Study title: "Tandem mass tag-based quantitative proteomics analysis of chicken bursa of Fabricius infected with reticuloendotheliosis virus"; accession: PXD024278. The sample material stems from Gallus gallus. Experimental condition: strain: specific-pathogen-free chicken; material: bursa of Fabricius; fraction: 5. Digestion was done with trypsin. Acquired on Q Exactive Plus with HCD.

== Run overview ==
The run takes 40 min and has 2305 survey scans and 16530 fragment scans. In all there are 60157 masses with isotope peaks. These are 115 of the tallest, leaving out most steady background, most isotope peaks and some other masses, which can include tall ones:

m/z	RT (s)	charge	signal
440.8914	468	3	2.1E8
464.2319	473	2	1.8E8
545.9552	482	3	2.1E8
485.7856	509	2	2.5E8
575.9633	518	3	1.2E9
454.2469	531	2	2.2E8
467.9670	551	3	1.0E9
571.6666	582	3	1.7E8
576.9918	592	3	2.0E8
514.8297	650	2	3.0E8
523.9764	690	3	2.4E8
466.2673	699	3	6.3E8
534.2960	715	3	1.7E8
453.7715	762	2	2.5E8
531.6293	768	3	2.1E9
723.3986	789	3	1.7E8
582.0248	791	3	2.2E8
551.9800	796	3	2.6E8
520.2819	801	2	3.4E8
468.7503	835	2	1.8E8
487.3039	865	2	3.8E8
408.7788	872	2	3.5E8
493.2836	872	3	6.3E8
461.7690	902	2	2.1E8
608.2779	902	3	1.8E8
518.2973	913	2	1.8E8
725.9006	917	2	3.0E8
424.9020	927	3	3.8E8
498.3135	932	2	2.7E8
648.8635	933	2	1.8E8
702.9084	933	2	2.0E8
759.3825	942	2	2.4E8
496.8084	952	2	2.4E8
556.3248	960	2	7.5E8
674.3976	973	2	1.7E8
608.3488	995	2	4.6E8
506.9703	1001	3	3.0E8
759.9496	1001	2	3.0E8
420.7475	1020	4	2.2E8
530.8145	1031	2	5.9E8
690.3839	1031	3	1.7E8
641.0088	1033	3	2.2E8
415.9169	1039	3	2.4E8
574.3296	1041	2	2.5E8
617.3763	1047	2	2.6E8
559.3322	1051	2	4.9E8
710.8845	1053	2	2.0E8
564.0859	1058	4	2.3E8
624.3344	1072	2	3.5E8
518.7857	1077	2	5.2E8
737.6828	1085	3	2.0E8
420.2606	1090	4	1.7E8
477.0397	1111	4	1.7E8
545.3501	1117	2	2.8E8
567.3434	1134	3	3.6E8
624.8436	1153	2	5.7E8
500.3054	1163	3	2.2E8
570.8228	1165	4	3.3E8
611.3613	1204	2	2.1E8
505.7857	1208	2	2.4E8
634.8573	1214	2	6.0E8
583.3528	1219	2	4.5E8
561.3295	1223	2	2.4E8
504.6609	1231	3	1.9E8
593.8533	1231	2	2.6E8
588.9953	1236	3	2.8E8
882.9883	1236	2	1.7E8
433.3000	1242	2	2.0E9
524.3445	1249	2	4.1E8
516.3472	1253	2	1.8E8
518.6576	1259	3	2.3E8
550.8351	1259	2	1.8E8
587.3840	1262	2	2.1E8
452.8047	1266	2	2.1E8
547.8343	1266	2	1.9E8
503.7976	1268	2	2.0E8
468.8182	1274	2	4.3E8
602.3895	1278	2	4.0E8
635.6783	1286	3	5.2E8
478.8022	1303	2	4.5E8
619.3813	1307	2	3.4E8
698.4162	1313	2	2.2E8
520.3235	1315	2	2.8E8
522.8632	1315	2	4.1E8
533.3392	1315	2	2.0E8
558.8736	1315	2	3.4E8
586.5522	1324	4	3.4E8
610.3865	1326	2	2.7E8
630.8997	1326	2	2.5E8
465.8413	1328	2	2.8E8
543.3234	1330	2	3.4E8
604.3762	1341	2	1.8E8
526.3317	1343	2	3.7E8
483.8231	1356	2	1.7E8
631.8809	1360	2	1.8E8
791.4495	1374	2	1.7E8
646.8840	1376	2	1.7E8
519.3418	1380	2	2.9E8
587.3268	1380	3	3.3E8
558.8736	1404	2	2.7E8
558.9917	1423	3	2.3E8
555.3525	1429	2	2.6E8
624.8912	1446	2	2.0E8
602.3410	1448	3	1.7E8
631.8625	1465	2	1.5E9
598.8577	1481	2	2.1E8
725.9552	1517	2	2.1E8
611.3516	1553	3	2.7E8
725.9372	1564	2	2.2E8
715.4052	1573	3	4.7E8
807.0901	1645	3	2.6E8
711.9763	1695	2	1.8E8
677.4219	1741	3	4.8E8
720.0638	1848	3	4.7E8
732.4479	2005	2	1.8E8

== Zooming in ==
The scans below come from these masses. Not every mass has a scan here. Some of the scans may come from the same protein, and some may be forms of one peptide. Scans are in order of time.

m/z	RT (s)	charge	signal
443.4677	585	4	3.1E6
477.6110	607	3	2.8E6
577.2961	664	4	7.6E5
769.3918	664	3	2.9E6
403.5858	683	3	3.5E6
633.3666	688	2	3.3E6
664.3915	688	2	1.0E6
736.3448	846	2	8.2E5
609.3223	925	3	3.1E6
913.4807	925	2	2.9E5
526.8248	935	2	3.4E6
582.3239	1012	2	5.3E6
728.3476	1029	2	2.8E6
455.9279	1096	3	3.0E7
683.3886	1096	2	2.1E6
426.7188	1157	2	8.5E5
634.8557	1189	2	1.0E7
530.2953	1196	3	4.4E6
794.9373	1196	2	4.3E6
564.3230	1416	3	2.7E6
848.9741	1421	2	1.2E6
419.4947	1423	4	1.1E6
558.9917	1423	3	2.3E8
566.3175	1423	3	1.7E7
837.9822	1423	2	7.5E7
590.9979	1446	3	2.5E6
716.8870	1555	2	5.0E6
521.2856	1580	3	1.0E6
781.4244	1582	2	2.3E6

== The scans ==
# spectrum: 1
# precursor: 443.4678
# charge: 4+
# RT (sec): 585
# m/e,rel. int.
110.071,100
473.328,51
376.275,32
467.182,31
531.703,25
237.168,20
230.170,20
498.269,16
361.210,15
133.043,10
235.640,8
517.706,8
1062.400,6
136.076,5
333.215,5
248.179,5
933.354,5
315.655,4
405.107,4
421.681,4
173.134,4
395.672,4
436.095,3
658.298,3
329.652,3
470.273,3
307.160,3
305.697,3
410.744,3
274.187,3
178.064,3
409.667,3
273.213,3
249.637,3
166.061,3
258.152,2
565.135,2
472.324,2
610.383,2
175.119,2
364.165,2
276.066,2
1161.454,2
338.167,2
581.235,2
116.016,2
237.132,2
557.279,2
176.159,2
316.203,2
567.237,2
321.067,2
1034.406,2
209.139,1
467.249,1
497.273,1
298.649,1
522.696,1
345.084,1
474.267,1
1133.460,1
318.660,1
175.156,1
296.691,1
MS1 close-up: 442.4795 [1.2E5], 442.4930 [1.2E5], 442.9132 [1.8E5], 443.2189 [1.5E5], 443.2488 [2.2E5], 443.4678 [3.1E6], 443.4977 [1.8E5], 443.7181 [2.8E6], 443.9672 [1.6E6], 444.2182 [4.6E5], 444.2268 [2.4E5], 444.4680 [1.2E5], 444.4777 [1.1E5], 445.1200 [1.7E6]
Best candidate: [+229.1629]-MHC[+57.0215]C[+57.0215]DEVHPK[+229.1629], almost certain, 99%
Source protein: DNA replication licensing factor MCM6 (RCJMB04_11p11, Q5ZKB2)
Peak annotations: 110.071 imm. H; 133.043 imm. C(cam); 209.139 int(VH-CO); 230.170 cleaved tag; 237.132 int(VH); 237.168 y2++; 249.637 b2++; 276.066 int(C[+57.0215]D); 305.697 y3++; 321.067 int(C[+57.0215]C[+57.0215]); 329.652 b3++; 333.215 a1+; 361.210 b1+; 376.275 y1+; 405.107 int(C[+57.0215]DE); 409.667 b4++; 410.744 y5-H2O++; 436.095 int(C[+57.0215]C[+57.0215]D); 467.182 b5++; 470.273 a2+; 473.328 y2+; 498.269 b2+; 522.696 b6-H2O++; 531.703 b6++; 557.279 y7++; 565.135 int(C[+57.0215]C[+57.0215]DE); 581.235 b7++; 610.383 y3+; 658.298 b3+; 933.354 b5+; 1034.406 a6+; 1062.400 b6+; 1161.454 b7+

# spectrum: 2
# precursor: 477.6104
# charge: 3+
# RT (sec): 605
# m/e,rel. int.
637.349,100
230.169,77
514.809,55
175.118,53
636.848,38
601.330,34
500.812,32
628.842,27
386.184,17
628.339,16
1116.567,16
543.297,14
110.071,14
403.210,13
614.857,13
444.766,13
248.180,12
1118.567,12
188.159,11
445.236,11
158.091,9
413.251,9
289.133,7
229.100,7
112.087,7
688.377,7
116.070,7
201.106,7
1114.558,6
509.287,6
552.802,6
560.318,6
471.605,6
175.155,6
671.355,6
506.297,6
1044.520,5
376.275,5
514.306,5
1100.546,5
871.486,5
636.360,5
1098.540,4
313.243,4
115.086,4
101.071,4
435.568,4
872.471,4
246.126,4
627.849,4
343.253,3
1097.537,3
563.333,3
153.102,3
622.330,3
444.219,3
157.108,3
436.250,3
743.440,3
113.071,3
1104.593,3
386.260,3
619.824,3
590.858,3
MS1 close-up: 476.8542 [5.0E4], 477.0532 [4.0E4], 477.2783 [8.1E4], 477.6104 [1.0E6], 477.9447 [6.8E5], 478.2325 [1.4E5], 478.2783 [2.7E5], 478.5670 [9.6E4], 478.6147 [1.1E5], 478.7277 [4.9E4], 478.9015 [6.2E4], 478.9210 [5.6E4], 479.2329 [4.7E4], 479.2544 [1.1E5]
Best candidate: [+229.1629]-PSEQK[+229.1629]PMR, almost certain, 99%
Source protein: WD repeat and HMG-box DNA-binding protein 1 (WDHD1, A0A1D5PDL4)
Peak annotations: 101.071 imm. Q; 112.087 imm. R-NH3; 157.108 y1-H2O+; 158.091 y1-NH3+; 175.118 y1+; 230.169 cleaved tag; 289.133 y2-NH3+; 386.184 y3-NH3+; 386.260 a2+; 403.210 y3+; 436.250 y5-NH3++; 444.766 y5++; 471.605 prec-H2O+++; 506.297 b5-NH3++; 509.287 y6++; 514.809 b5++; 543.297 b3+; 552.802 y7++; 563.333 b6++; 671.355 b4+; 743.440 y4-NH3+; 1104.593 y7+

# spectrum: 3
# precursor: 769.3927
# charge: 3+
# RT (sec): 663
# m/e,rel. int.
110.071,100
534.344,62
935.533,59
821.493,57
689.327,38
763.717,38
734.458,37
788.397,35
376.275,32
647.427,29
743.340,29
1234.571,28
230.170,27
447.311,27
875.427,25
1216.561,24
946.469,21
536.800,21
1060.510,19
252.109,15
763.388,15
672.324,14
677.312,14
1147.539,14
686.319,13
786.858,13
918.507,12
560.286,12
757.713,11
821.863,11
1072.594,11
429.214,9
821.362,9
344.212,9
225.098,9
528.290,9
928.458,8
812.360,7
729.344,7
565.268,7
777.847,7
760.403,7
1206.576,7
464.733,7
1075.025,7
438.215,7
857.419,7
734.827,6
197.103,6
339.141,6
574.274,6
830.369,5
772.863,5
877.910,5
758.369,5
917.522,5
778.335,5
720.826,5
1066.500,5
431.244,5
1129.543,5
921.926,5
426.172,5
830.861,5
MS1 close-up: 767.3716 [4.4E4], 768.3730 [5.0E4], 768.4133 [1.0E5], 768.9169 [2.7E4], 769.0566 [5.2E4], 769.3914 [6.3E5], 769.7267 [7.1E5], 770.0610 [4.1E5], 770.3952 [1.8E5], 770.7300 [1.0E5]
Best candidate: [+229.1629]-NSEEVSANSSHNSSLSAK[+229.1629], almost certain, 99%
Source protein: DNA ligase (LIG3, A0A8V1ALB9)
Peak annotations: 110.071 imm. H; 197.103 int(SH-CO); 225.098 int(SH); 230.170 cleaved tag; 252.109 int(HN); 339.141 int(SHN); 344.212 b1+; 376.275 y1+; 426.172 int(NSSH); 431.244 b2+; 447.311 y2+; 528.290 y8-NH3++; 534.344 y3+; 536.800 y8++; 560.286 b3+; 647.427 y4+; 677.312 b11-H2O++; 686.319 b11++; 689.327 b4+; 734.458 y5+; 734.827 b12-NH3++; 743.340 b12++; 760.403 a5+; 763.388 prec-H2O+++; 763.717 prec-NH3+++; 777.847 b13-H2O++; 786.858 b13++; 788.397 b5+; 821.362 b14-H2O++; 821.493 y6+; 821.863 b14-NH3++; 830.369 b14++; 857.419 b6-H2O+; 875.427 b6+; 877.910 b15-H2O++; 917.522 y7-H2O+; 918.507 y7-NH3+; 928.458 b7-H2O+; 935.533 y7+; 946.469 b7+; 1060.510 b8+; 1072.594 y8+; 1147.539 b9+; 1206.576 a10+; 1216.561 b10-H2O+; 1234.571 b10+

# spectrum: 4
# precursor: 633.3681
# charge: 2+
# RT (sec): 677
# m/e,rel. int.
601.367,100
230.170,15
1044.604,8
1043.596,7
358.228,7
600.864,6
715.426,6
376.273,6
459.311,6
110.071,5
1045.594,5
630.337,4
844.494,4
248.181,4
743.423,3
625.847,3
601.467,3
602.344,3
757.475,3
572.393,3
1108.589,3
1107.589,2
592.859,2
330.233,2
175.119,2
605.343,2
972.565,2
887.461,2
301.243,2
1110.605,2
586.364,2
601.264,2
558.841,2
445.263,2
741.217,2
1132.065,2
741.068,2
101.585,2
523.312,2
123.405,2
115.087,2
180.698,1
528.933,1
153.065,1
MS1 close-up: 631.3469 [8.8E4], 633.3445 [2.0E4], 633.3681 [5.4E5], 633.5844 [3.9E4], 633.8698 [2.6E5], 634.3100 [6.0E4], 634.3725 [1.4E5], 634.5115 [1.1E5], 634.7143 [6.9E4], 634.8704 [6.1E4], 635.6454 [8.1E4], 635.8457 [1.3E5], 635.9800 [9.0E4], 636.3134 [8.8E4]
Best candidate: [+229.1629]-QSGQIM[+15.9949]K[+229.1629], more likely than not, 75%
Source protein: Arginine--tRNA ligase, cytoplasmic (RARS1, Q5ZM11), if the peptide is right
Peak annotations: 230.170 cleaved tag; 330.233 a1+; 358.228 b1+; 376.273 y1+; 445.263 b2+; 459.311 y2-CH4SO+; 523.312 y2+; 572.393 y3-CH4SO+; 601.367 prec-CH4SO++; 602.344 a4+; 630.337 b4+; 715.426 a5+; 743.423 b5+; 757.475 y5-CH4SO+

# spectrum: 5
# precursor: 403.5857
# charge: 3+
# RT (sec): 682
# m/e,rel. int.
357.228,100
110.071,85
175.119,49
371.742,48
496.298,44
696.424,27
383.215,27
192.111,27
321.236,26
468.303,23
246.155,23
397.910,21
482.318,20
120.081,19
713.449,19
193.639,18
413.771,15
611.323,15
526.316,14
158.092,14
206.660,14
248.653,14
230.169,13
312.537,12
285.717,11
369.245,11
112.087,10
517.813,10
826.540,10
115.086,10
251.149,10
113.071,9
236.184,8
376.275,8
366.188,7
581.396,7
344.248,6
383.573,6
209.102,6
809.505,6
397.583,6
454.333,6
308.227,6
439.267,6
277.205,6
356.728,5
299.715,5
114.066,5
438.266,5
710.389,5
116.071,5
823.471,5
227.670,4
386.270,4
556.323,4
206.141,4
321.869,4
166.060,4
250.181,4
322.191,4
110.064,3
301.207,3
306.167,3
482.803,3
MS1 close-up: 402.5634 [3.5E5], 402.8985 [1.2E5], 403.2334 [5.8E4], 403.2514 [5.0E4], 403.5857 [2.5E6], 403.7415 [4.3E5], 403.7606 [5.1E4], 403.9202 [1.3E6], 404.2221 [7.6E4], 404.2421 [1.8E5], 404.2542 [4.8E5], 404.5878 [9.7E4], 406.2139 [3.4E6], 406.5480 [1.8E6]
Best candidate: [+229.1629]-RIVDLHAR, almost certain, 99%
Source protein: DNA replication licensing factor MCM6 (RCJMB04_11p11, Q5ZKB2)
Peak annotations: 110.071 imm. H; 112.087 imm. R-NH3; 158.092 y1-NH3+; 175.119 y1+; 192.111 y3++; 193.639 b1++; 209.102 int(HA); 230.169 cleaved tag; 246.155 y2+; 248.653 y4++; 250.181 b2++; 251.149 int(LH); 299.715 b3++; 306.167 y5++; 357.228 b4++; 366.188 y3-NH3+; 383.215 y3+; 386.270 b1+; 397.583 prec-H2O+++; 397.910 prec-NH3+++; 413.771 b5++; 496.298 y4+; 517.813 b7++; 581.396 b3-NH3+; 611.323 y5+; 696.424 b4-NH3+; 710.389 y6+; 713.449 b4+; 809.505 b5-NH3+; 823.471 y7+; 826.540 b5+

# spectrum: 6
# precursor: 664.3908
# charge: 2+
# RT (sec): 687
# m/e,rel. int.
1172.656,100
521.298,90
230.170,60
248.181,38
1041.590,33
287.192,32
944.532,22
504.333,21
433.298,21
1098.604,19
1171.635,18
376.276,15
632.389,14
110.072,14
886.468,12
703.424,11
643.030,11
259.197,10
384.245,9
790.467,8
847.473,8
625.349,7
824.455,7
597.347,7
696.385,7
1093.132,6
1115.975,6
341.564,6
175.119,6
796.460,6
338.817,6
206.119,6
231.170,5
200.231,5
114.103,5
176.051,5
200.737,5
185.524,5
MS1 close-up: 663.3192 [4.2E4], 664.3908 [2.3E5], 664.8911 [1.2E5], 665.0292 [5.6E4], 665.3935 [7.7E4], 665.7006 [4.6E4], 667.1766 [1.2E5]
Best candidate: [+229.1629]-GPPGSAGAAGK[+229.1629], almost certain, 99%
Source protein: Collagen alpha-1(I) chain (COL1A1, P02457)
Peak annotations: 230.170 cleaved tag; 259.197 a1+; 287.192 b1+; 376.276 y1+; 384.245 b2+; 433.298 y2+; 504.333 y3+; 521.298 y10++; 625.349 b5+; 632.389 y5+; 696.385 b6+; 703.424 y6+; 790.467 y7+; 824.455 b8+; 847.473 y8+; 944.532 y9+; 1041.590 y10+

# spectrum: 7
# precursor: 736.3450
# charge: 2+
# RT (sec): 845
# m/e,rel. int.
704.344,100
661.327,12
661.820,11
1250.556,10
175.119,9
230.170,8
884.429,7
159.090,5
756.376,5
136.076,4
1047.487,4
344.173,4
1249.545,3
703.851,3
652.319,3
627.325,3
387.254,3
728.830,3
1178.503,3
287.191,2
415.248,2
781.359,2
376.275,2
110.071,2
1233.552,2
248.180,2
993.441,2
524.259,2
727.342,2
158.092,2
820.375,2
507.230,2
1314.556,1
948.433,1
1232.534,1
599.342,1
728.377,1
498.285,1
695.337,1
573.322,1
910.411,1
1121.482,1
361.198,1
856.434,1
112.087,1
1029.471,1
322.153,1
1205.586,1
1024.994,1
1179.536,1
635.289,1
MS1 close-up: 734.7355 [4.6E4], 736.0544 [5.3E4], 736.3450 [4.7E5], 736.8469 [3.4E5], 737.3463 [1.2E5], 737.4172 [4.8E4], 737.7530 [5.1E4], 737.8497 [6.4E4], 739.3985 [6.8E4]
Best candidate: [+229.1629]-GQM[+15.9949]EEQYWR, almost certain, 99%
Source protein: WD repeat and HMG-box DNA-binding protein 1 (WDHD1, A0A1D5PDL4)
Peak annotations: 112.087 imm. R-NH3; 136.076 imm. Y; 158.092 y1-NH3+; 159.090 imm. W; 175.119 y1+; 230.170 cleaved tag; 287.191 b1+; 344.173 y2-NH3+; 361.198 y2+; 387.254 a2+; 415.248 b2+; 498.285 b3-CH4SO+; 507.230 y3-NH3+; 524.259 y3+; 627.325 b4-CH4SO+; 635.289 y4-NH3+; 652.319 y4+; 704.344 prec-CH4SO++; 727.342 prec-H2O++; 756.376 b5-CH4SO+; 781.359 y5+; 820.375 b5+; 884.429 b6-CH4SO+; 910.411 y6+; 948.433 b6+; 993.441 y7-CH4SO+; 1047.487 b7-CH4SO+

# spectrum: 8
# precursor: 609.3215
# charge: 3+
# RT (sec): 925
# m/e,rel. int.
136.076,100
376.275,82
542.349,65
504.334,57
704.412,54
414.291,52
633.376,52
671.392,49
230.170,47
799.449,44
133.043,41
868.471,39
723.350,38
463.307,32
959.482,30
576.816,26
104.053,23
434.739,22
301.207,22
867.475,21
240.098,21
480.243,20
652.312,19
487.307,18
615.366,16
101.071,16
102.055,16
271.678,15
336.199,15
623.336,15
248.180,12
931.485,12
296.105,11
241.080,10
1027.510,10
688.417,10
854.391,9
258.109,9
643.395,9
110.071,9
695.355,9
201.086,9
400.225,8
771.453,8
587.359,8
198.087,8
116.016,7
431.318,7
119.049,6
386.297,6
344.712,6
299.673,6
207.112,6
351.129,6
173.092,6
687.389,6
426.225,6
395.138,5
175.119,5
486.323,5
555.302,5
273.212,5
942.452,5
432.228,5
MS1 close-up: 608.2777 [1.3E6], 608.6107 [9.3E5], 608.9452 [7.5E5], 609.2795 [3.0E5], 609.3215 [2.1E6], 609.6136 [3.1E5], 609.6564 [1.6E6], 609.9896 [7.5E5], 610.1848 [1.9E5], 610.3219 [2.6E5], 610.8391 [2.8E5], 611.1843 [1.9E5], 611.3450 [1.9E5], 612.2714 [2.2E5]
Best candidate: [+229.1629]-AIQEQC[+57.0215]YAEQK[+229.1629], almost certain, 99%
Source protein: Lanosterol 14-alpha demethylase (CYP51, Q0KKP5)
Peak annotations: 101.071 imm. Q; 102.055 imm. E; 133.043 imm. C(cam); 136.076 imm. Y; 173.092 int(AE-CO); 201.086 int(AE); 230.170 cleaved tag; 240.098 int(QE-H2O); 258.109 int(QE); 273.212 a1+; 301.207 b1+; 376.275 y1+; 386.297 a2+; 395.138 int(C[+57.0215]YA); 414.291 b2+; 486.323 y2-H2O+; 487.307 y2-NH3+; 504.334 y2+; 542.349 b3+; 615.366 y3-H2O+; 633.376 y3+; 643.395 a4+; 671.392 b4+; 687.389 y4-NH3+; 704.412 y4+; 771.453 a5+; 799.449 b5+; 867.475 y5+; 931.485 a6+; 942.452 b6-NH3+; 959.482 b6+; 1027.510 y6+
Another precursor seems to contribute: [+229.1629]-DSYGAMADC[+57.0215]C[+57.0215]SK[+229.1629]/3 at m/z 608.28, with 432.228 b2+; 463.307 y2+; 623.336 y3+; 652.312 b4+; 723.350 b5+; 854.391 b6+

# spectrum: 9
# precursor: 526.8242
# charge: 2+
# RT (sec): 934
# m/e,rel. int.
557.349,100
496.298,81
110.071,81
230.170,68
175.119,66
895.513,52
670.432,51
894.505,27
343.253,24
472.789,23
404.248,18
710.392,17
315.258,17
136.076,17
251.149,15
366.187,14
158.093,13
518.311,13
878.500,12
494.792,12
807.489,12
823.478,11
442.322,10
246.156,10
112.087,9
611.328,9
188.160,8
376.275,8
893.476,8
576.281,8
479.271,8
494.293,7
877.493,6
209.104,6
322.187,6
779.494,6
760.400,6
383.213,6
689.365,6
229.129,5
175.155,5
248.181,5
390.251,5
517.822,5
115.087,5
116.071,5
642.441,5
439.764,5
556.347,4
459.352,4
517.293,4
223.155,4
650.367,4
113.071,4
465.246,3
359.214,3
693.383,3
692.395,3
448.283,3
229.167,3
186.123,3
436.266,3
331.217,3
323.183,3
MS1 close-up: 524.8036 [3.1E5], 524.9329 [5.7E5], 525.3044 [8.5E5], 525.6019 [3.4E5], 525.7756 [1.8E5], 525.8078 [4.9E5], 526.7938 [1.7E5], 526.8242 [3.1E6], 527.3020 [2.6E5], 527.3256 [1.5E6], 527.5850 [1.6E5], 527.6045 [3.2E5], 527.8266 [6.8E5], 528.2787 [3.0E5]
Against scan 5, this peptide measures about 156.10 Da lighter. Recurring here: scan 5's y1+, y2+, y3+, y4+, y5+ and y6+. Moved by the same mass, divided by the ion's charge: that scan's b4+ to 557.349 (b3+ here), b5+ to 670.432 (b4+ here), b7++ to 439.764 (b6++ here).
Best candidate: [+229.1629]-IVDLHAR, more likely than not, 70%; [+229.1629]-LVDLHAR, less likely, 30%
These differ only by I and L, which have the same mass.
Source protein: DNA replication licensing factor MCM6 (RCJMB04_11p11, Q5ZKB2)
Peak annotations, assuming the first: 110.071 imm. H; 112.087 imm. R-NH3; 158.093 y1-NH3+; 175.119 y1+; 209.104 int(HA); 223.155 int(LH-CO); 229.129 y2-NH3+; 230.170 cleaved tag; 246.156 y2+; 251.149 int(LH); 315.258 a1+; 322.187 int(LHA); 343.253 b1+; 366.187 y3-NH3+; 383.213 y3+; 404.248 b5++; 439.764 b6++; 442.322 b2+; 465.246 int(VDLH); 479.271 y4-NH3+; 496.298 y4+; 517.822 prec-H2O++; 518.311 prec-NH3++; 557.349 b3+; 611.328 y5+; 642.441 a4+; 670.432 b4+; 710.392 y6+; 779.494 a5+; 807.489 b5+

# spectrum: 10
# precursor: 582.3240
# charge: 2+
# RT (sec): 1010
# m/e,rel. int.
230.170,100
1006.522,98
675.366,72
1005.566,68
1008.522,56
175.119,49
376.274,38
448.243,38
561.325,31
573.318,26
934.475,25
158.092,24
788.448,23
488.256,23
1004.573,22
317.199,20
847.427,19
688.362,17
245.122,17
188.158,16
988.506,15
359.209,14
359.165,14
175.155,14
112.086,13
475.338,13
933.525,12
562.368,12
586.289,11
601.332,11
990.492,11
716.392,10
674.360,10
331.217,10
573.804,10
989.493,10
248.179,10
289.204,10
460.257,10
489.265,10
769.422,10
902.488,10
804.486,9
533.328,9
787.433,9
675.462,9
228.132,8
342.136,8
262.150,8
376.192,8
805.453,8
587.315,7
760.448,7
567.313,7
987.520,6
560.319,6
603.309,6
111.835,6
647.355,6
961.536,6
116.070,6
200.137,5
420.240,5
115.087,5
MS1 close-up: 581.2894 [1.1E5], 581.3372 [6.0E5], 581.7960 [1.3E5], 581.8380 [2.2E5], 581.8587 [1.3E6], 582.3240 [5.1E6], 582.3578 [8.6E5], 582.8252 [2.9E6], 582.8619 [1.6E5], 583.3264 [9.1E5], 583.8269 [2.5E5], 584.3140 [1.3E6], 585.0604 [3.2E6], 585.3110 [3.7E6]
Best candidate: [+229.1629]-SMININSR, almost certain, 99%
Source protein: Arginine--tRNA ligase, cytoplasmic (RARS1, Q5ZM11)
Peak annotations: 112.086 imm. R-NH3; 158.092 y1-NH3+; 175.119 y1+; 230.170 cleaved tag; 245.122 y2-NH3+; 262.150 y2+; 289.204 a1+; 317.199 b1+; 359.165 y3-NH3+; 376.192 y3+; 420.240 a2+; 448.243 b2+; 489.265 y4+; 533.328 a3+; 561.325 b3+; 573.318 prec-H2O++; 573.804 prec-NH3++; 586.289 y5-NH3+; 603.309 y5+; 675.366 b4+; 716.392 y6+; 788.448 b5+; 847.427 y7+; 902.488 b6+

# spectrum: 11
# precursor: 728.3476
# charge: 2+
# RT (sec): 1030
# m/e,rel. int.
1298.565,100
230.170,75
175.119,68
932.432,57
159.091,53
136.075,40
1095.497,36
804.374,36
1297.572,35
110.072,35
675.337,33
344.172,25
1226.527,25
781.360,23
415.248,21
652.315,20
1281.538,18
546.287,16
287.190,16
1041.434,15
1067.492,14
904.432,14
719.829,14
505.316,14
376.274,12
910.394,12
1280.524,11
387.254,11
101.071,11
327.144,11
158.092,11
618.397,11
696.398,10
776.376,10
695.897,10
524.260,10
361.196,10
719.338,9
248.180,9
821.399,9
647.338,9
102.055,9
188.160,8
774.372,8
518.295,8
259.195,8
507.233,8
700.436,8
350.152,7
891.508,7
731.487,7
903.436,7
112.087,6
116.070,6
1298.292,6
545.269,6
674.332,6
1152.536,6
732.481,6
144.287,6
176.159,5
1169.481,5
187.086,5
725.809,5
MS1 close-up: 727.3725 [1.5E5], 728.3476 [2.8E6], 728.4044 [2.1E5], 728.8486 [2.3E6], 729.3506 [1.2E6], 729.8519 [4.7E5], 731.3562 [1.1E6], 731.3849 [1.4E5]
Compared with scan 7, the neutral mass is about 15.99 Da lighter. Recurring here: that scan's b1+, b2+, y1+, y2+, y3+, y4+, y5+ and y6+. Moved by the same mass: that scan's b5+ to 804.374, b6+ to 932.432.
Best candidate: [+229.1629]-GQMEEQYWR, almost certain, 99%
Source protein: WD repeat and HMG-box DNA-binding protein 1 (WDHD1, A0A1D5PDL4)
Peak annotations: 101.071 imm. Q; 102.055 imm. E; 112.087 imm. R-NH3; 136.075 imm. Y; 158.092 y1-NH3+; 159.091 imm. W; 175.119 y1+; 230.170 cleaved tag; 259.195 a1+; 287.190 b1+; 344.172 y2-NH3+; 361.196 y2+; 387.254 a2+; 415.248 b2+; 507.233 y3-NH3+; 518.295 a3+; 524.260 y3+; 546.287 b3+; 647.338 a4+; 652.315 y4+; 675.337 b4+; 719.338 prec-H2O++; 719.829 prec-NH3++; 776.376 a5+; 781.360 y5+; 804.374 b5+; 904.432 a6+; 910.394 y6+; 932.432 b6+; 1041.434 y7+; 1067.492 a7+; 1095.497 b7+

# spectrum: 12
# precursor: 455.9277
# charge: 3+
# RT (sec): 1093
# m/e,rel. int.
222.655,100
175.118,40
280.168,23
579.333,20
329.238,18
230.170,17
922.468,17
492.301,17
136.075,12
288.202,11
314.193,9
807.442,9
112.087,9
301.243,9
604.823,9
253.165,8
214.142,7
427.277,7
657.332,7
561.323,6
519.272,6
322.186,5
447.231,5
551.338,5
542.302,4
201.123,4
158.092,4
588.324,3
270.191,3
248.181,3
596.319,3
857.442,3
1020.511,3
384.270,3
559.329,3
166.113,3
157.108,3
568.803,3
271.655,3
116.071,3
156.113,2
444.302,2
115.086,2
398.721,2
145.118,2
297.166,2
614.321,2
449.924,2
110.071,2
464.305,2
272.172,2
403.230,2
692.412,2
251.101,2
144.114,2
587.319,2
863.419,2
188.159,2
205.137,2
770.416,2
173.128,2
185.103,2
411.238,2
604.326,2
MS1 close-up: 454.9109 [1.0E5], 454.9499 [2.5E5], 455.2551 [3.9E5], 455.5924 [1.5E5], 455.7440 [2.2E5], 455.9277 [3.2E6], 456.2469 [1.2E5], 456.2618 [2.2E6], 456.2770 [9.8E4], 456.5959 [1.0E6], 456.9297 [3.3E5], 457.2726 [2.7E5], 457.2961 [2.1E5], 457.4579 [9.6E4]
Best candidate: [+229.1629]-VYSLDDIRR, almost certain, 99%
Source protein: DNA replication licensing factor MCM6 (RCJMB04_11p11, Q5ZKB2)
Peak annotations: 112.087 imm. R-NH3; 136.075 imm. Y; 157.108 y1-H2O+; 158.092 y1-NH3+; 166.113 y2++; 173.128 int(SL-CO); 175.118 y1+; 201.123 int(SL); 214.142 y3-NH3++; 222.655 y3++; 230.170 cleaved tag; 251.101 int(YS); 270.191 int(IR); 271.655 y4-NH3++; 280.168 y4++; 301.243 a1+; 314.193 y2-NH3+; 329.238 b1+; 427.277 y3-NH3+; 444.302 y3+; 449.924 prec-H2O+++; 464.305 a2+; 492.301 b2+; 519.272 y8++; 542.302 y4-NH3+; 551.338 a3+; 559.329 y4+; 561.323 b3-H2O+; 579.333 b3+; 657.332 y5-NH3+; 692.412 b4+; 770.416 y6-NH3+; 807.442 b5+; 857.442 y7-NH3+; 922.468 b6+; 1020.511 y8-NH3+

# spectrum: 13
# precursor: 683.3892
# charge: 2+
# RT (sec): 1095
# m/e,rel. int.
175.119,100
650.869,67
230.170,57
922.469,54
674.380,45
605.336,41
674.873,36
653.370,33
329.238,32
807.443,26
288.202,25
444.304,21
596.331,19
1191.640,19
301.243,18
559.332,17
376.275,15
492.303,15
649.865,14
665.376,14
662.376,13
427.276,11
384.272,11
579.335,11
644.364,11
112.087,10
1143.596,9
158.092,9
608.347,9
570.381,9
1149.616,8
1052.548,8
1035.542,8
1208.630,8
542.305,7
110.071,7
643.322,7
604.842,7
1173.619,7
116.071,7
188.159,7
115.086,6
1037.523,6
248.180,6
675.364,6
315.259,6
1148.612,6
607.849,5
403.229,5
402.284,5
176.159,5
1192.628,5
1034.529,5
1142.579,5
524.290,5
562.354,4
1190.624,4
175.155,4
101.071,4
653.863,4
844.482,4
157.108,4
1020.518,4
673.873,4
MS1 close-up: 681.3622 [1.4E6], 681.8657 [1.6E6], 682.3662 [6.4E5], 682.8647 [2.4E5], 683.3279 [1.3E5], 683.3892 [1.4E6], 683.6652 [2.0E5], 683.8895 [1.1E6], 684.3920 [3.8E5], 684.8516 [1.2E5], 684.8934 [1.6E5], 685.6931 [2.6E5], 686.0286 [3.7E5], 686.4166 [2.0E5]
The same neutral mass as scan 12, at another charge and at about the same time. Shared peaks include that scan's b1+, b2+, b3+, b5+, b6+, y1+, y3+ and y4+.
Best candidate: [+229.1629]-VYSLDDIRR, almost certain, 99%
Source protein: DNA replication licensing factor MCM6 (RCJMB04_11p11, Q5ZKB2)
Peak annotations: 112.087 imm. R-NH3; 157.108 y1-H2O+; 158.092 y1-NH3+; 175.119 y1+; 230.170 cleaved tag; 301.243 a1+; 329.238 b1+; 427.276 y3-NH3+; 444.304 y3+; 492.303 b2+; 542.305 y4-NH3+; 559.332 y4+; 579.335 b3+; 596.331 b8++; 674.380 prec-H2O++; 674.873 prec-NH3++; 807.443 b5+; 922.469 b6+; 1020.518 y8-NH3+; 1035.542 b7+; 1037.523 y8+; 1191.640 b8+

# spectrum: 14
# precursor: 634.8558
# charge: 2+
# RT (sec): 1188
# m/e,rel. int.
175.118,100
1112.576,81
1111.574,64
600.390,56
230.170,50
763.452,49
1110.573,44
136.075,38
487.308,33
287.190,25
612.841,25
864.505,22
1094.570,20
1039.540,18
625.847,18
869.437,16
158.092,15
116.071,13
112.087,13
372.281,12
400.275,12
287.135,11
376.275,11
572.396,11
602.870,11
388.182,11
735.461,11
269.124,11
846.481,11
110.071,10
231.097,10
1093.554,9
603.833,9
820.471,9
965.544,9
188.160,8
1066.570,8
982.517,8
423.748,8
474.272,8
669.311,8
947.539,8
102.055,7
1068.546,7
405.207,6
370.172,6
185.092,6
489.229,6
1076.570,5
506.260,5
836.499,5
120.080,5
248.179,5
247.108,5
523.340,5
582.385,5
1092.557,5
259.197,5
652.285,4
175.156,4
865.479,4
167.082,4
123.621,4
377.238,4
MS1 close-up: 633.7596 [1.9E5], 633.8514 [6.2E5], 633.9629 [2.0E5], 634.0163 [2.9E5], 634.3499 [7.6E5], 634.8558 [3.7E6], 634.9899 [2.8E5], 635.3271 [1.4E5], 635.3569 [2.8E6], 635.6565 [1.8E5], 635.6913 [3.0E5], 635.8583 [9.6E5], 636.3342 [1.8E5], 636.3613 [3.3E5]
Best candidate: [+229.1629]-GLSLYTTER, almost certain, 99%
Source protein: Transformer-2 protein homolog beta (Q9DDU8)
Peak annotations: 102.055 imm. E; 112.087 imm. R-NH3; 136.075 imm. Y; 158.092 y1-NH3+; 175.118 y1+; 230.170 cleaved tag; 231.097 int(TE); 259.197 a1+; 287.135 y2-NH3+; 287.190 b1+; 372.281 a2+; 388.182 y3-NH3+; 400.275 b2+; 405.207 y3+; 487.308 b3+; 489.229 y4-NH3+; 506.260 y4+; 572.396 a4+; 582.385 b4-H2O+; 600.390 b4+; 625.847 prec-H2O++; 652.285 y5-NH3+; 669.311 y5+; 735.461 a5+; 763.452 b5+; 846.481 b6-H2O+; 864.505 b6+; 869.437 y7+; 947.539 b7-H2O+; 965.544 b7+; 982.517 y8+; 1076.570 b8-H2O+

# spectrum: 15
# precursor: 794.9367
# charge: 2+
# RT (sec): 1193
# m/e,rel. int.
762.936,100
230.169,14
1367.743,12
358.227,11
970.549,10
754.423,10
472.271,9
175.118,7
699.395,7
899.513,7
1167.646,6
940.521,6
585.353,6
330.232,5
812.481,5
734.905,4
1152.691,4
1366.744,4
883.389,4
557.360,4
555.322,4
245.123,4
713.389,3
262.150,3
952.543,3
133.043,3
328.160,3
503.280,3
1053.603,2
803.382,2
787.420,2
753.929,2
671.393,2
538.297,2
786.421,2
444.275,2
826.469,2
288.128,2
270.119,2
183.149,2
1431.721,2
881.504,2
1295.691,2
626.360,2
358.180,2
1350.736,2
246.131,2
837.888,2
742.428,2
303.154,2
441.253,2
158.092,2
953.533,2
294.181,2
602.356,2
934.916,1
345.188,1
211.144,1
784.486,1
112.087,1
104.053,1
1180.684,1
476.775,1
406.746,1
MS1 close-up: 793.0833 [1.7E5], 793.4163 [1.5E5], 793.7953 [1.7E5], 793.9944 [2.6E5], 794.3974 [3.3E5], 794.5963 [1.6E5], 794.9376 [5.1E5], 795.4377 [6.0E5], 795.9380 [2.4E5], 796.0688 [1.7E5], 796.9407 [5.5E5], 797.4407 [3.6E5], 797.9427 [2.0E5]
Best candidate: [+229.1629]-QNINLSAPIM[+15.9949]SR, almost certain, 99%
Source protein: DNA replication licensing factor MCM6 (RCJMB04_11p11, Q5ZKB2)
Peak annotations: 104.053 imm. M; 112.087 imm. R-NH3; 158.092 y1-NH3+; 175.118 y1+; 230.169 cleaved tag; 245.123 y2-NH3+; 262.150 y2+; 330.232 a1+; 345.188 y3-CH4SO+; 358.180 int(PIM[+15.9949]); 358.227 b1+; 444.275 a2+; 472.271 b2+; 555.322 y5-CH4SO+; 557.360 a3+; 585.353 b3+; 626.360 y6-CH4SO+; 699.395 b4+; 713.389 y7-CH4SO+; 762.936 prec-CH4SO++; 784.486 a5+; 786.421 prec-NH3++; 812.481 b5+; 881.504 b6-H2O+; 899.513 b6+; 940.521 y9-CH4SO+; 952.543 b7-H2O+; 970.549 b7+; 1053.603 y10-CH4SO+; 1152.691 a9+; 1167.646 y11-CH4SO+; 1180.684 b9+

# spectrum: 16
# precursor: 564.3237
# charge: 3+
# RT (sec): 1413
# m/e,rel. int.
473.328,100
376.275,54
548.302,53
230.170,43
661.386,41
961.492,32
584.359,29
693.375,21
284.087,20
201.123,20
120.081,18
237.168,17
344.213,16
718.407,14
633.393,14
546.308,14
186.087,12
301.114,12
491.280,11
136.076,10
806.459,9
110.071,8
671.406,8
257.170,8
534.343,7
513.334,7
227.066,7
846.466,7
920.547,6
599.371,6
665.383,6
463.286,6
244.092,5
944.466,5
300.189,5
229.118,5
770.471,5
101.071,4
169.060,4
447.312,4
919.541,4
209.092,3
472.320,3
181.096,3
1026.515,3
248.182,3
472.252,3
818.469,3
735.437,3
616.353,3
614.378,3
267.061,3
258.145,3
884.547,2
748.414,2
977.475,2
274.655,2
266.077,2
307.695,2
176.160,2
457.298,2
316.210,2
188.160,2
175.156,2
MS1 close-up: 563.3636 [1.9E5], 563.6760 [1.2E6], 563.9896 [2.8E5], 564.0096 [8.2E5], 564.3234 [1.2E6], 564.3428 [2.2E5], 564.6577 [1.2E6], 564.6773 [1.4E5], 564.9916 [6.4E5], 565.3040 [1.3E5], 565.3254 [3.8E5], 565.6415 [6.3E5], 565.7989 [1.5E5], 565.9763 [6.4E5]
Best candidate: unassigned

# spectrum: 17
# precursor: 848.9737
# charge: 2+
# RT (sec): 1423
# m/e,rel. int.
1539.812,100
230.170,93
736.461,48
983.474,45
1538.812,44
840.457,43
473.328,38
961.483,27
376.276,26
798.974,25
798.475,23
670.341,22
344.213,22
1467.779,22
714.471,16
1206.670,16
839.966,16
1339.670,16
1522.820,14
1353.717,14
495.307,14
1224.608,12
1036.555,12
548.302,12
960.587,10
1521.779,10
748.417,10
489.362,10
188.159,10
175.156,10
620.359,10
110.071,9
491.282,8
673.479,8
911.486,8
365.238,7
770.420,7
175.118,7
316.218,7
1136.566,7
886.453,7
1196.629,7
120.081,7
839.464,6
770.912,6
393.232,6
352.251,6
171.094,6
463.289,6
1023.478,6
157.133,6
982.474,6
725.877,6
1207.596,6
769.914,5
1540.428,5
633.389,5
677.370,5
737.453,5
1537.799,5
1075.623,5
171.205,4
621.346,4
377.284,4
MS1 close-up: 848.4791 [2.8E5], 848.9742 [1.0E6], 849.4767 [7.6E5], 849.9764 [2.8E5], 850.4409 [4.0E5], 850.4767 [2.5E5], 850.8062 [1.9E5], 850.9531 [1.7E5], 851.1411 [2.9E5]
Best candidate: [+229.1629]-NFGIGQDIQPK[+229.1629] plus a sodium ion in place of a proton (+21.982 Da), site not determined, highly likely, 90%
Source protein: Large ribosomal subunit protein eL8 (RPL7A, P32429)
Peak annotations: 120.081 imm. F; 230.170 cleaved tag; 316.218 a1+; 344.213 b1+; 376.276 y1+; 463.289 a2+; 473.328 y2+; 491.282 b2+; 548.302 b3+; 677.370 y10++; 714.471 y4+; 839.966 prec-H2O++; 840.457 prec-NH3++; 983.474 b7+; 1036.555 y7+; 1196.629 a9+; 1206.670 y9+; 1207.596 b9-NH3+; 1224.608 b9+

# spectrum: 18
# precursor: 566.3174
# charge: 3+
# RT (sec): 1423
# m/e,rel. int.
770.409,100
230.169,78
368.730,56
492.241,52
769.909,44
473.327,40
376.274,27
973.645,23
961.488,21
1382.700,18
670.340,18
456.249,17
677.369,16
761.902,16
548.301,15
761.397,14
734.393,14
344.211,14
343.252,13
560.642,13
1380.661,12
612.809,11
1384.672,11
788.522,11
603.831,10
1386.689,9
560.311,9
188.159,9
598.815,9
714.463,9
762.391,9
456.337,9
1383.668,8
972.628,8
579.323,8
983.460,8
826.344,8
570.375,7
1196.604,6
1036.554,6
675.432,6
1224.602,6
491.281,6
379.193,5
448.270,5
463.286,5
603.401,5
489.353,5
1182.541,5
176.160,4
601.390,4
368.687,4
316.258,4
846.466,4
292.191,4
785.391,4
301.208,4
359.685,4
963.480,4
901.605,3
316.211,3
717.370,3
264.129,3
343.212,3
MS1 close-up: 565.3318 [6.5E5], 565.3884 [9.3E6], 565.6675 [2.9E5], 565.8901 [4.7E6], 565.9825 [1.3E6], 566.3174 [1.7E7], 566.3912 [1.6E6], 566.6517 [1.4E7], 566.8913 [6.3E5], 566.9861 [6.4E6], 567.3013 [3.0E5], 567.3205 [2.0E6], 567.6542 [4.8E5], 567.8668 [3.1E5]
Same neutral mass as scan 17, at another charge and at about the same time. The peaks in common include scan 17's b3+, b7+, b9+, y1+, y2+, y4+, y7+ and y10++.
Best candidate: [+229.1629]-NFGIGQDIQPK[+229.1629] plus a sodium ion in place of a proton (+21.982 Da), site not determined, highly likely, 90%
Source protein: Large ribosomal subunit protein eL8 (RPL7A, P32429)
Peak annotations: 230.169 cleaved tag; 316.211 a1+; 344.211 b1+; 376.274 y1+; 463.286 a2+; 473.327 y2+; 491.281 b2+; 548.301 b3+; 560.311 prec-H2O+++; 560.642 prec-NH3+++; 601.390 y3+; 603.831 y9++; 677.369 y10++; 714.463 y4+; 846.466 b6+; 983.460 b7+; 1036.554 y7+; 1224.602 b9+

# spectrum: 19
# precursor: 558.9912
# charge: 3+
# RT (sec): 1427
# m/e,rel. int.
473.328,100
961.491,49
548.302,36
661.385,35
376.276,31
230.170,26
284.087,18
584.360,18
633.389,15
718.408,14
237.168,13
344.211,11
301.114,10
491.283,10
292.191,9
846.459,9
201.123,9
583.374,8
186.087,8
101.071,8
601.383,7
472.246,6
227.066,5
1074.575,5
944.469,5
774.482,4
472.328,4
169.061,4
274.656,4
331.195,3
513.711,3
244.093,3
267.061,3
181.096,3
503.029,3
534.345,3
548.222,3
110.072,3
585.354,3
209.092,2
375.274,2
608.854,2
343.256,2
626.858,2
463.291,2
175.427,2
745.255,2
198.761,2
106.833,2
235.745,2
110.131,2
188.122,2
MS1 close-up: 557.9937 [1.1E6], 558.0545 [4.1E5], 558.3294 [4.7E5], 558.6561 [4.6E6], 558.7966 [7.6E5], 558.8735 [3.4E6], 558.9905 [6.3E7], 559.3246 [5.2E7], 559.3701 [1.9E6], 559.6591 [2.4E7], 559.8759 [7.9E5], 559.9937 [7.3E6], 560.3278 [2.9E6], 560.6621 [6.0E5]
Against scan 18, this peptide measures about 21.98 Da lighter. Shared peaks include scan 18's b1+, b2+, b3+, b6+, y1+, y2+ and y3+. Moved by the same mass: scan 18's b7+ to 961.491.
Best candidate: [+229.1629]-NFGIGQDIQPK[+229.1629], almost certain, 99%
Source protein: Large ribosomal subunit protein eL8 (RPL7A, P32429)
Peak annotations: 101.071 imm. Q; 186.087 int(GQ); 230.170 cleaved tag; 237.168 y2++; 244.093 int(QD); 301.114 int(GQD); 344.211 b1+; 376.276 y1+; 473.328 y2+; 491.283 b2+; 548.302 b3+; 583.374 y3-H2O+; 584.360 y3-NH3+; 601.383 y3+; 633.389 a4+; 661.385 b4+; 718.408 b5+; 846.459 b6+; 944.469 b7-NH3+; 961.491 b7+; 1074.575 b8+

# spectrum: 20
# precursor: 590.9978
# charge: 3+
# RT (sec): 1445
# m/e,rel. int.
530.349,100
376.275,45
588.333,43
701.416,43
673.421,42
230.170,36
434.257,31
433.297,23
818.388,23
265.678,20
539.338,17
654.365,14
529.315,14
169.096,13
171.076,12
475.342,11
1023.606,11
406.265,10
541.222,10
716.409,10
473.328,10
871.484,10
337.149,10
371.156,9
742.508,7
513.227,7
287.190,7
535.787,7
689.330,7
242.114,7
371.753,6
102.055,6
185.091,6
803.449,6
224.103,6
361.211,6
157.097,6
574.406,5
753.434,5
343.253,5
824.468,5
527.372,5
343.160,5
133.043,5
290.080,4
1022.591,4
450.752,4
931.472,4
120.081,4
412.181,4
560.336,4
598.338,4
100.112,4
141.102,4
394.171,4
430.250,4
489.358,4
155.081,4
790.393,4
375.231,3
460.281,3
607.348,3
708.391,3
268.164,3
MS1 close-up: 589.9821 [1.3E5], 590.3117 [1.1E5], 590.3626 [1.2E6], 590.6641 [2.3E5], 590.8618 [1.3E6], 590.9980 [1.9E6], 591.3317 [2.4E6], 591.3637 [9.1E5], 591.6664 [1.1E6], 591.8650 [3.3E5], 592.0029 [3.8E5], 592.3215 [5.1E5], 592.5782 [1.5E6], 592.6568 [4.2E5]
Best candidate: [+229.1629]-GFPGLP[+15.9949]GPSGEPGK[+229.1629], more likely than not, 75%
Source protein: Collagen alpha-1(I) chain (COL1A1, P02457) (or a close relative), if the peptide is right
Peak annotations: 102.055 imm. E; 120.081 imm. F; 155.081 int(PG); 157.097 int(PS-CO); 171.076 int(P[+15.9949]G); 185.091 int(PS); 224.103 int(GPS-H2O); 230.170 cleaved tag; 242.114 int(GPS); 265.678 y3++; 268.164 int(PGL); 287.190 b1+; 371.156 int(PSGE); 376.275 y1+; 406.265 a2+; 412.181 int(P[+15.9949]GPSG); 433.297 y2+; 434.257 b2+; 450.752 y7++; 530.349 y3+; 535.787 y9++; 541.222 int(P[+15.9949]GPSGE); 560.336 a4+; 588.333 b4+; 673.421 a5+; 701.416 b5+; 716.409 y5+; 803.449 y6+; 871.484 b7+

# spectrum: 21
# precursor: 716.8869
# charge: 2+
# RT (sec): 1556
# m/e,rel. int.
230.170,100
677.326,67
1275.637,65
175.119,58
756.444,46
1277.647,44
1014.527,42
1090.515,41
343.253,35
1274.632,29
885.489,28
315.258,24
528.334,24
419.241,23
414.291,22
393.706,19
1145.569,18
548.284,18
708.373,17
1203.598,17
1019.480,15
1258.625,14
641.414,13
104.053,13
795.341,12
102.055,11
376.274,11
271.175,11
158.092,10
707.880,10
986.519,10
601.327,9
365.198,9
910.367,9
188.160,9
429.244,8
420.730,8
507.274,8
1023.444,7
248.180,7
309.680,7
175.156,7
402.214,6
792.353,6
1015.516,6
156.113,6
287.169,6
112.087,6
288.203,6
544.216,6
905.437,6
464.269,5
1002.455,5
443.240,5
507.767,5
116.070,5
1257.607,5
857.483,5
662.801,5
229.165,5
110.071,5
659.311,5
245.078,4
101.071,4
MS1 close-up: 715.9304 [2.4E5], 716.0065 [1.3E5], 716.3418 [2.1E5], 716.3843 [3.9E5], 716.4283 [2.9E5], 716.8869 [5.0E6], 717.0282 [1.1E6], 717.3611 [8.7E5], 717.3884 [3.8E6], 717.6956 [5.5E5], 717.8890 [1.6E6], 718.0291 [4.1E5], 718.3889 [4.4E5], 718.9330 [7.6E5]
Best candidate: [+229.1629]-LANIDEEMLR, almost certain, 99%
Source protein: a variant or close relative of Arginine--tRNA ligase, cytoplasmic (RARS1, Q5ZM11)
Peak annotations: 102.055 imm. E; 104.053 imm. M; 112.087 imm. R-NH3; 158.092 y1-NH3+; 175.119 y1+; 230.170 cleaved tag; 245.078 int(DE); 271.175 y2-NH3+; 288.203 y2+; 315.258 a1+; 343.253 b1+; 402.214 y3-NH3+; 414.291 b2+; 419.241 y3+; 528.334 b3+; 548.284 y4+; 641.414 b4+; 659.311 y5-H2O+; 677.326 y5+; 707.880 prec-H2O++; 708.373 prec-NH3++; 756.444 b5+; 792.353 y6+; 885.489 b6+; 905.437 y7+; 1002.455 y8-NH3+; 1014.527 b7+; 1019.480 y8+; 1090.515 y9+; 1145.569 b8+

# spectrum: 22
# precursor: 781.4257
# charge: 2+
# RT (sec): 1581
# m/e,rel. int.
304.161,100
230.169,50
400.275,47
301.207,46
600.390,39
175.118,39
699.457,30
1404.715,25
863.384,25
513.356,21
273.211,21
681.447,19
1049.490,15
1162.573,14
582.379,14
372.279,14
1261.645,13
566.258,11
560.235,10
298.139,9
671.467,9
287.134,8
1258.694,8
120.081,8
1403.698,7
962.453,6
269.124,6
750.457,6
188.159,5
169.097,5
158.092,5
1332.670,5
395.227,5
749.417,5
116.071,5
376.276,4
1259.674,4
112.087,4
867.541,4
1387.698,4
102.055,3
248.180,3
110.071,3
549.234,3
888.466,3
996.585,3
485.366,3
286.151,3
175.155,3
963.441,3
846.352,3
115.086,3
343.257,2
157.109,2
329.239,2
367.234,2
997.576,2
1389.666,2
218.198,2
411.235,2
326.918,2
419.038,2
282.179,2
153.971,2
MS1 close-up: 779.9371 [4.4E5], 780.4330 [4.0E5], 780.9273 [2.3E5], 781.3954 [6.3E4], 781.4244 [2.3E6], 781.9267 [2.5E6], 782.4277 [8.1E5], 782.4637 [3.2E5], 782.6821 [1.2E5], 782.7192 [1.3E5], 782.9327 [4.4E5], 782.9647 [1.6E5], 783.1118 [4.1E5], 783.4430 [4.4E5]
Best candidate: [+229.1629]-AVISVPAEFDER, almost certain, 99%
Source protein: Heat shock 70 kDa protein 13 (HSPA13, A0A8V0XPG2)
Peak annotations: 102.055 imm. E; 112.087 imm. R-NH3; 120.081 imm. F; 157.109 y1-H2O+; 158.092 y1-NH3+; 169.097 int(PA); 175.118 y1+; 230.169 cleaved tag; 273.211 a1+; 286.151 y2-H2O+; 287.134 y2-NH3+; 298.139 int(PAE); 301.207 b1+; 304.161 y2+; 372.279 a2+; 400.275 b2+; 485.366 a3+; 513.356 b3+; 549.234 y4-NH3+; 560.235 int(PAEFD); 566.258 y4+; 582.379 b4-H2O+; 600.390 b4+; 671.467 a5+; 681.447 b5-H2O+; 699.457 b5+; 846.352 y7-NH3+; 863.384 y7+; 867.541 b7+; 962.453 y8+; 996.585 b8+; 1049.490 y9+; 1162.573 y10+; 1258.694 b10+; 1261.645 y11+

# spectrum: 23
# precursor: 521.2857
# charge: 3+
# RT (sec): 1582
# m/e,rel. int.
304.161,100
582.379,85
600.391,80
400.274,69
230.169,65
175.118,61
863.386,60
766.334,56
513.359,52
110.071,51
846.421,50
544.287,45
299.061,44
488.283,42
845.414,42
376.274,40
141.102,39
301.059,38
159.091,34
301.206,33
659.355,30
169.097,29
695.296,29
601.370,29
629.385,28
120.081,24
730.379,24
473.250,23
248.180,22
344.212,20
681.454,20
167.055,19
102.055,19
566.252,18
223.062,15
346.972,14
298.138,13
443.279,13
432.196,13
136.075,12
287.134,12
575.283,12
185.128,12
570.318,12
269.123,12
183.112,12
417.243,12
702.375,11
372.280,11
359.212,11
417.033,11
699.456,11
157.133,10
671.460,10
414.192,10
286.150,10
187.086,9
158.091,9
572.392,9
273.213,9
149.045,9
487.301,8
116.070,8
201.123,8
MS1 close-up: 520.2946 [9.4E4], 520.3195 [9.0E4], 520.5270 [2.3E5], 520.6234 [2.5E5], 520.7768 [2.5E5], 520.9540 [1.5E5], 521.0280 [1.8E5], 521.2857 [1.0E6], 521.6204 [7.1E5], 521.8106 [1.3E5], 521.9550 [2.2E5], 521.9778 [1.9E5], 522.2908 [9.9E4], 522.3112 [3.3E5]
Same neutral mass as scan 22, in a different charge state and at about the same time. The peaks in common include scan 22's b2+, b3+, b4+, b5+, y1+, y2+, y4+ and y7+.
Best candidate: [+229.1629]-AVISVPAEFDER, almost certain, 99%
Source protein: Heat shock 70 kDa protein 13 (HSPA13, A0A8V0XPG2)
Peak annotations: 102.055 imm. E; 120.081 imm. F; 141.102 int(PA-CO); 158.091 y1-NH3+; 169.097 int(PA); 175.118 y1+; 183.112 int(IS-H2O); 201.123 int(IS); 230.169 cleaved tag; 273.213 a1+; 286.150 y2-H2O+; 287.134 y2-NH3+; 298.138 int(PAE); 301.206 b1+; 304.161 y2+; 372.280 a2+; 400.274 b2+; 432.196 y7++; 513.359 b3+; 566.252 y4+; 572.392 a4+; 582.379 b4-H2O+; 600.391 b4+; 671.460 a5+; 681.454 b5-H2O+; 695.296 y5+; 699.456 b5+; 766.334 y6+; 863.386 y7+

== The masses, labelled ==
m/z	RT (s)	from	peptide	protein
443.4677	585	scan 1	[+229.1629]-MHC[+57.0215]C[+57.0215]DEVHPK[+229.1629]	DNA replication licensing factor MCM6 (Q5ZKB2)
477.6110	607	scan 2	[+229.1629]-PSEQK[+229.1629]PMR	WDHD1
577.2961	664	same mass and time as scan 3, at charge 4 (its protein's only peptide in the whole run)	[+229.1629]-NSEEVSANSSHNSSLSAK[+229.1629]	LIG3 (rests on one peptide)
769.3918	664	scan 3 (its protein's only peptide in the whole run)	[+229.1629]-NSEEVSANSSHNSSLSAK[+229.1629]	LIG3 (rests on one peptide)
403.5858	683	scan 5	[+229.1629]-RIVDLHAR	DNA replication licensing factor MCM6 (Q5ZKB2)
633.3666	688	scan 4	[+229.1629]-QSGQIM[+15.9949]K[+229.1629] (uncertain)	RARS1, if the peptide is right
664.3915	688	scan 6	[+229.1629]-GPPGSAGAAGK[+229.1629]	COL1A1
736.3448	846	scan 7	[+229.1629]-GQM[+15.9949]EEQYWR	WDHD1
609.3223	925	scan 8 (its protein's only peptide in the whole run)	[+229.1629]-AIQEQC[+57.0215]YAEQK[+229.1629]	CYP51 (rests on one peptide)
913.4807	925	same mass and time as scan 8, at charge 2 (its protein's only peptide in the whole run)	[+229.1629]-AIQEQC[+57.0215]YAEQK[+229.1629]	CYP51 (rests on one peptide)
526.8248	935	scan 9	[+229.1629]-IVDLHAR (I or L uncertain)	DNA replication licensing factor MCM6 (Q5ZKB2)
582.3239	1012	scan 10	[+229.1629]-SMININSR	RARS1
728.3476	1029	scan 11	[+229.1629]-GQMEEQYWR	WDHD1
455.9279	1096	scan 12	[+229.1629]-VYSLDDIRR	DNA replication licensing factor MCM6 (Q5ZKB2)
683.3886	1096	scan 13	[+229.1629]-VYSLDDIRR	DNA replication licensing factor MCM6 (Q5ZKB2)
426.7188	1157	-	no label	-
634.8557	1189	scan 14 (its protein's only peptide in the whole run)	[+229.1629]-GLSLYTTER	Transformer-2 protein homolog beta (Q9DDU8) (rests on one peptide)
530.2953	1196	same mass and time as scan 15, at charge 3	[+229.1629]-QNINLSAPIM[+15.9949]SR	DNA replication licensing factor MCM6 (Q5ZKB2)
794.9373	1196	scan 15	[+229.1629]-QNINLSAPIM[+15.9949]SR	DNA replication licensing factor MCM6 (Q5ZKB2)
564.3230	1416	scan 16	no label	-
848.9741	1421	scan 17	[+229.1629]-NFGIGQDIQPK[+229.1629] with a sodium ion in place of a proton (+21.982 Da) (unlocalised)	RPL7A
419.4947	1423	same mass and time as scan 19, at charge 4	[+229.1629]-NFGIGQDIQPK[+229.1629]	RPL7A
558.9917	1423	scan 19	[+229.1629]-NFGIGQDIQPK[+229.1629]	RPL7A
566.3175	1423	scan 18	[+229.1629]-NFGIGQDIQPK[+229.1629] with a sodium ion in place of a proton (+21.982 Da) (unlocalised)	RPL7A
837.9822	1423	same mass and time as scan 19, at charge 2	[+229.1629]-NFGIGQDIQPK[+229.1629]	RPL7A
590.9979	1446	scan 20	[+229.1629]-GFPGLP[+15.9949]GPSGEPGK[+229.1629] (uncertain)	COL1A1 (or a close relative), if the peptide is right
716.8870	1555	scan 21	[+229.1629]-LANIDEEMLR	a variant or close relative of RARS1
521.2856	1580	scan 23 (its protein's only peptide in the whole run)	[+229.1629]-AVISVPAEFDER	HSPA13 (rests on one peptide)
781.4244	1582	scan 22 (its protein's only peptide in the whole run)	[+229.1629]-AVISVPAEFDER	HSPA13 (rests on one peptide)

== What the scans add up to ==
- Scans 1, 5, 9, 12, 13 and 15: 5 peptides of DNA replication licensing factor MCM6 (RCJMB04_11p11, Q5ZKB2). These scans cover residues 519-530, 552-559, 567-575 and 635-644 of its 916 residues.
- Scans 2, 7 and 11: 2 peptides of WD repeat and HMG-box DNA-binding protein 1 (WDHD1, A0A1D5PDL4). These scans cover residues 2-9 and 717-725 of its 1123 residues.
- Scans 10 and 21: 2 peptides of Arginine--tRNA ligase, cytoplasmic (RARS1, Q5ZM11) or of its close relatives. Scan 4 may belong here too.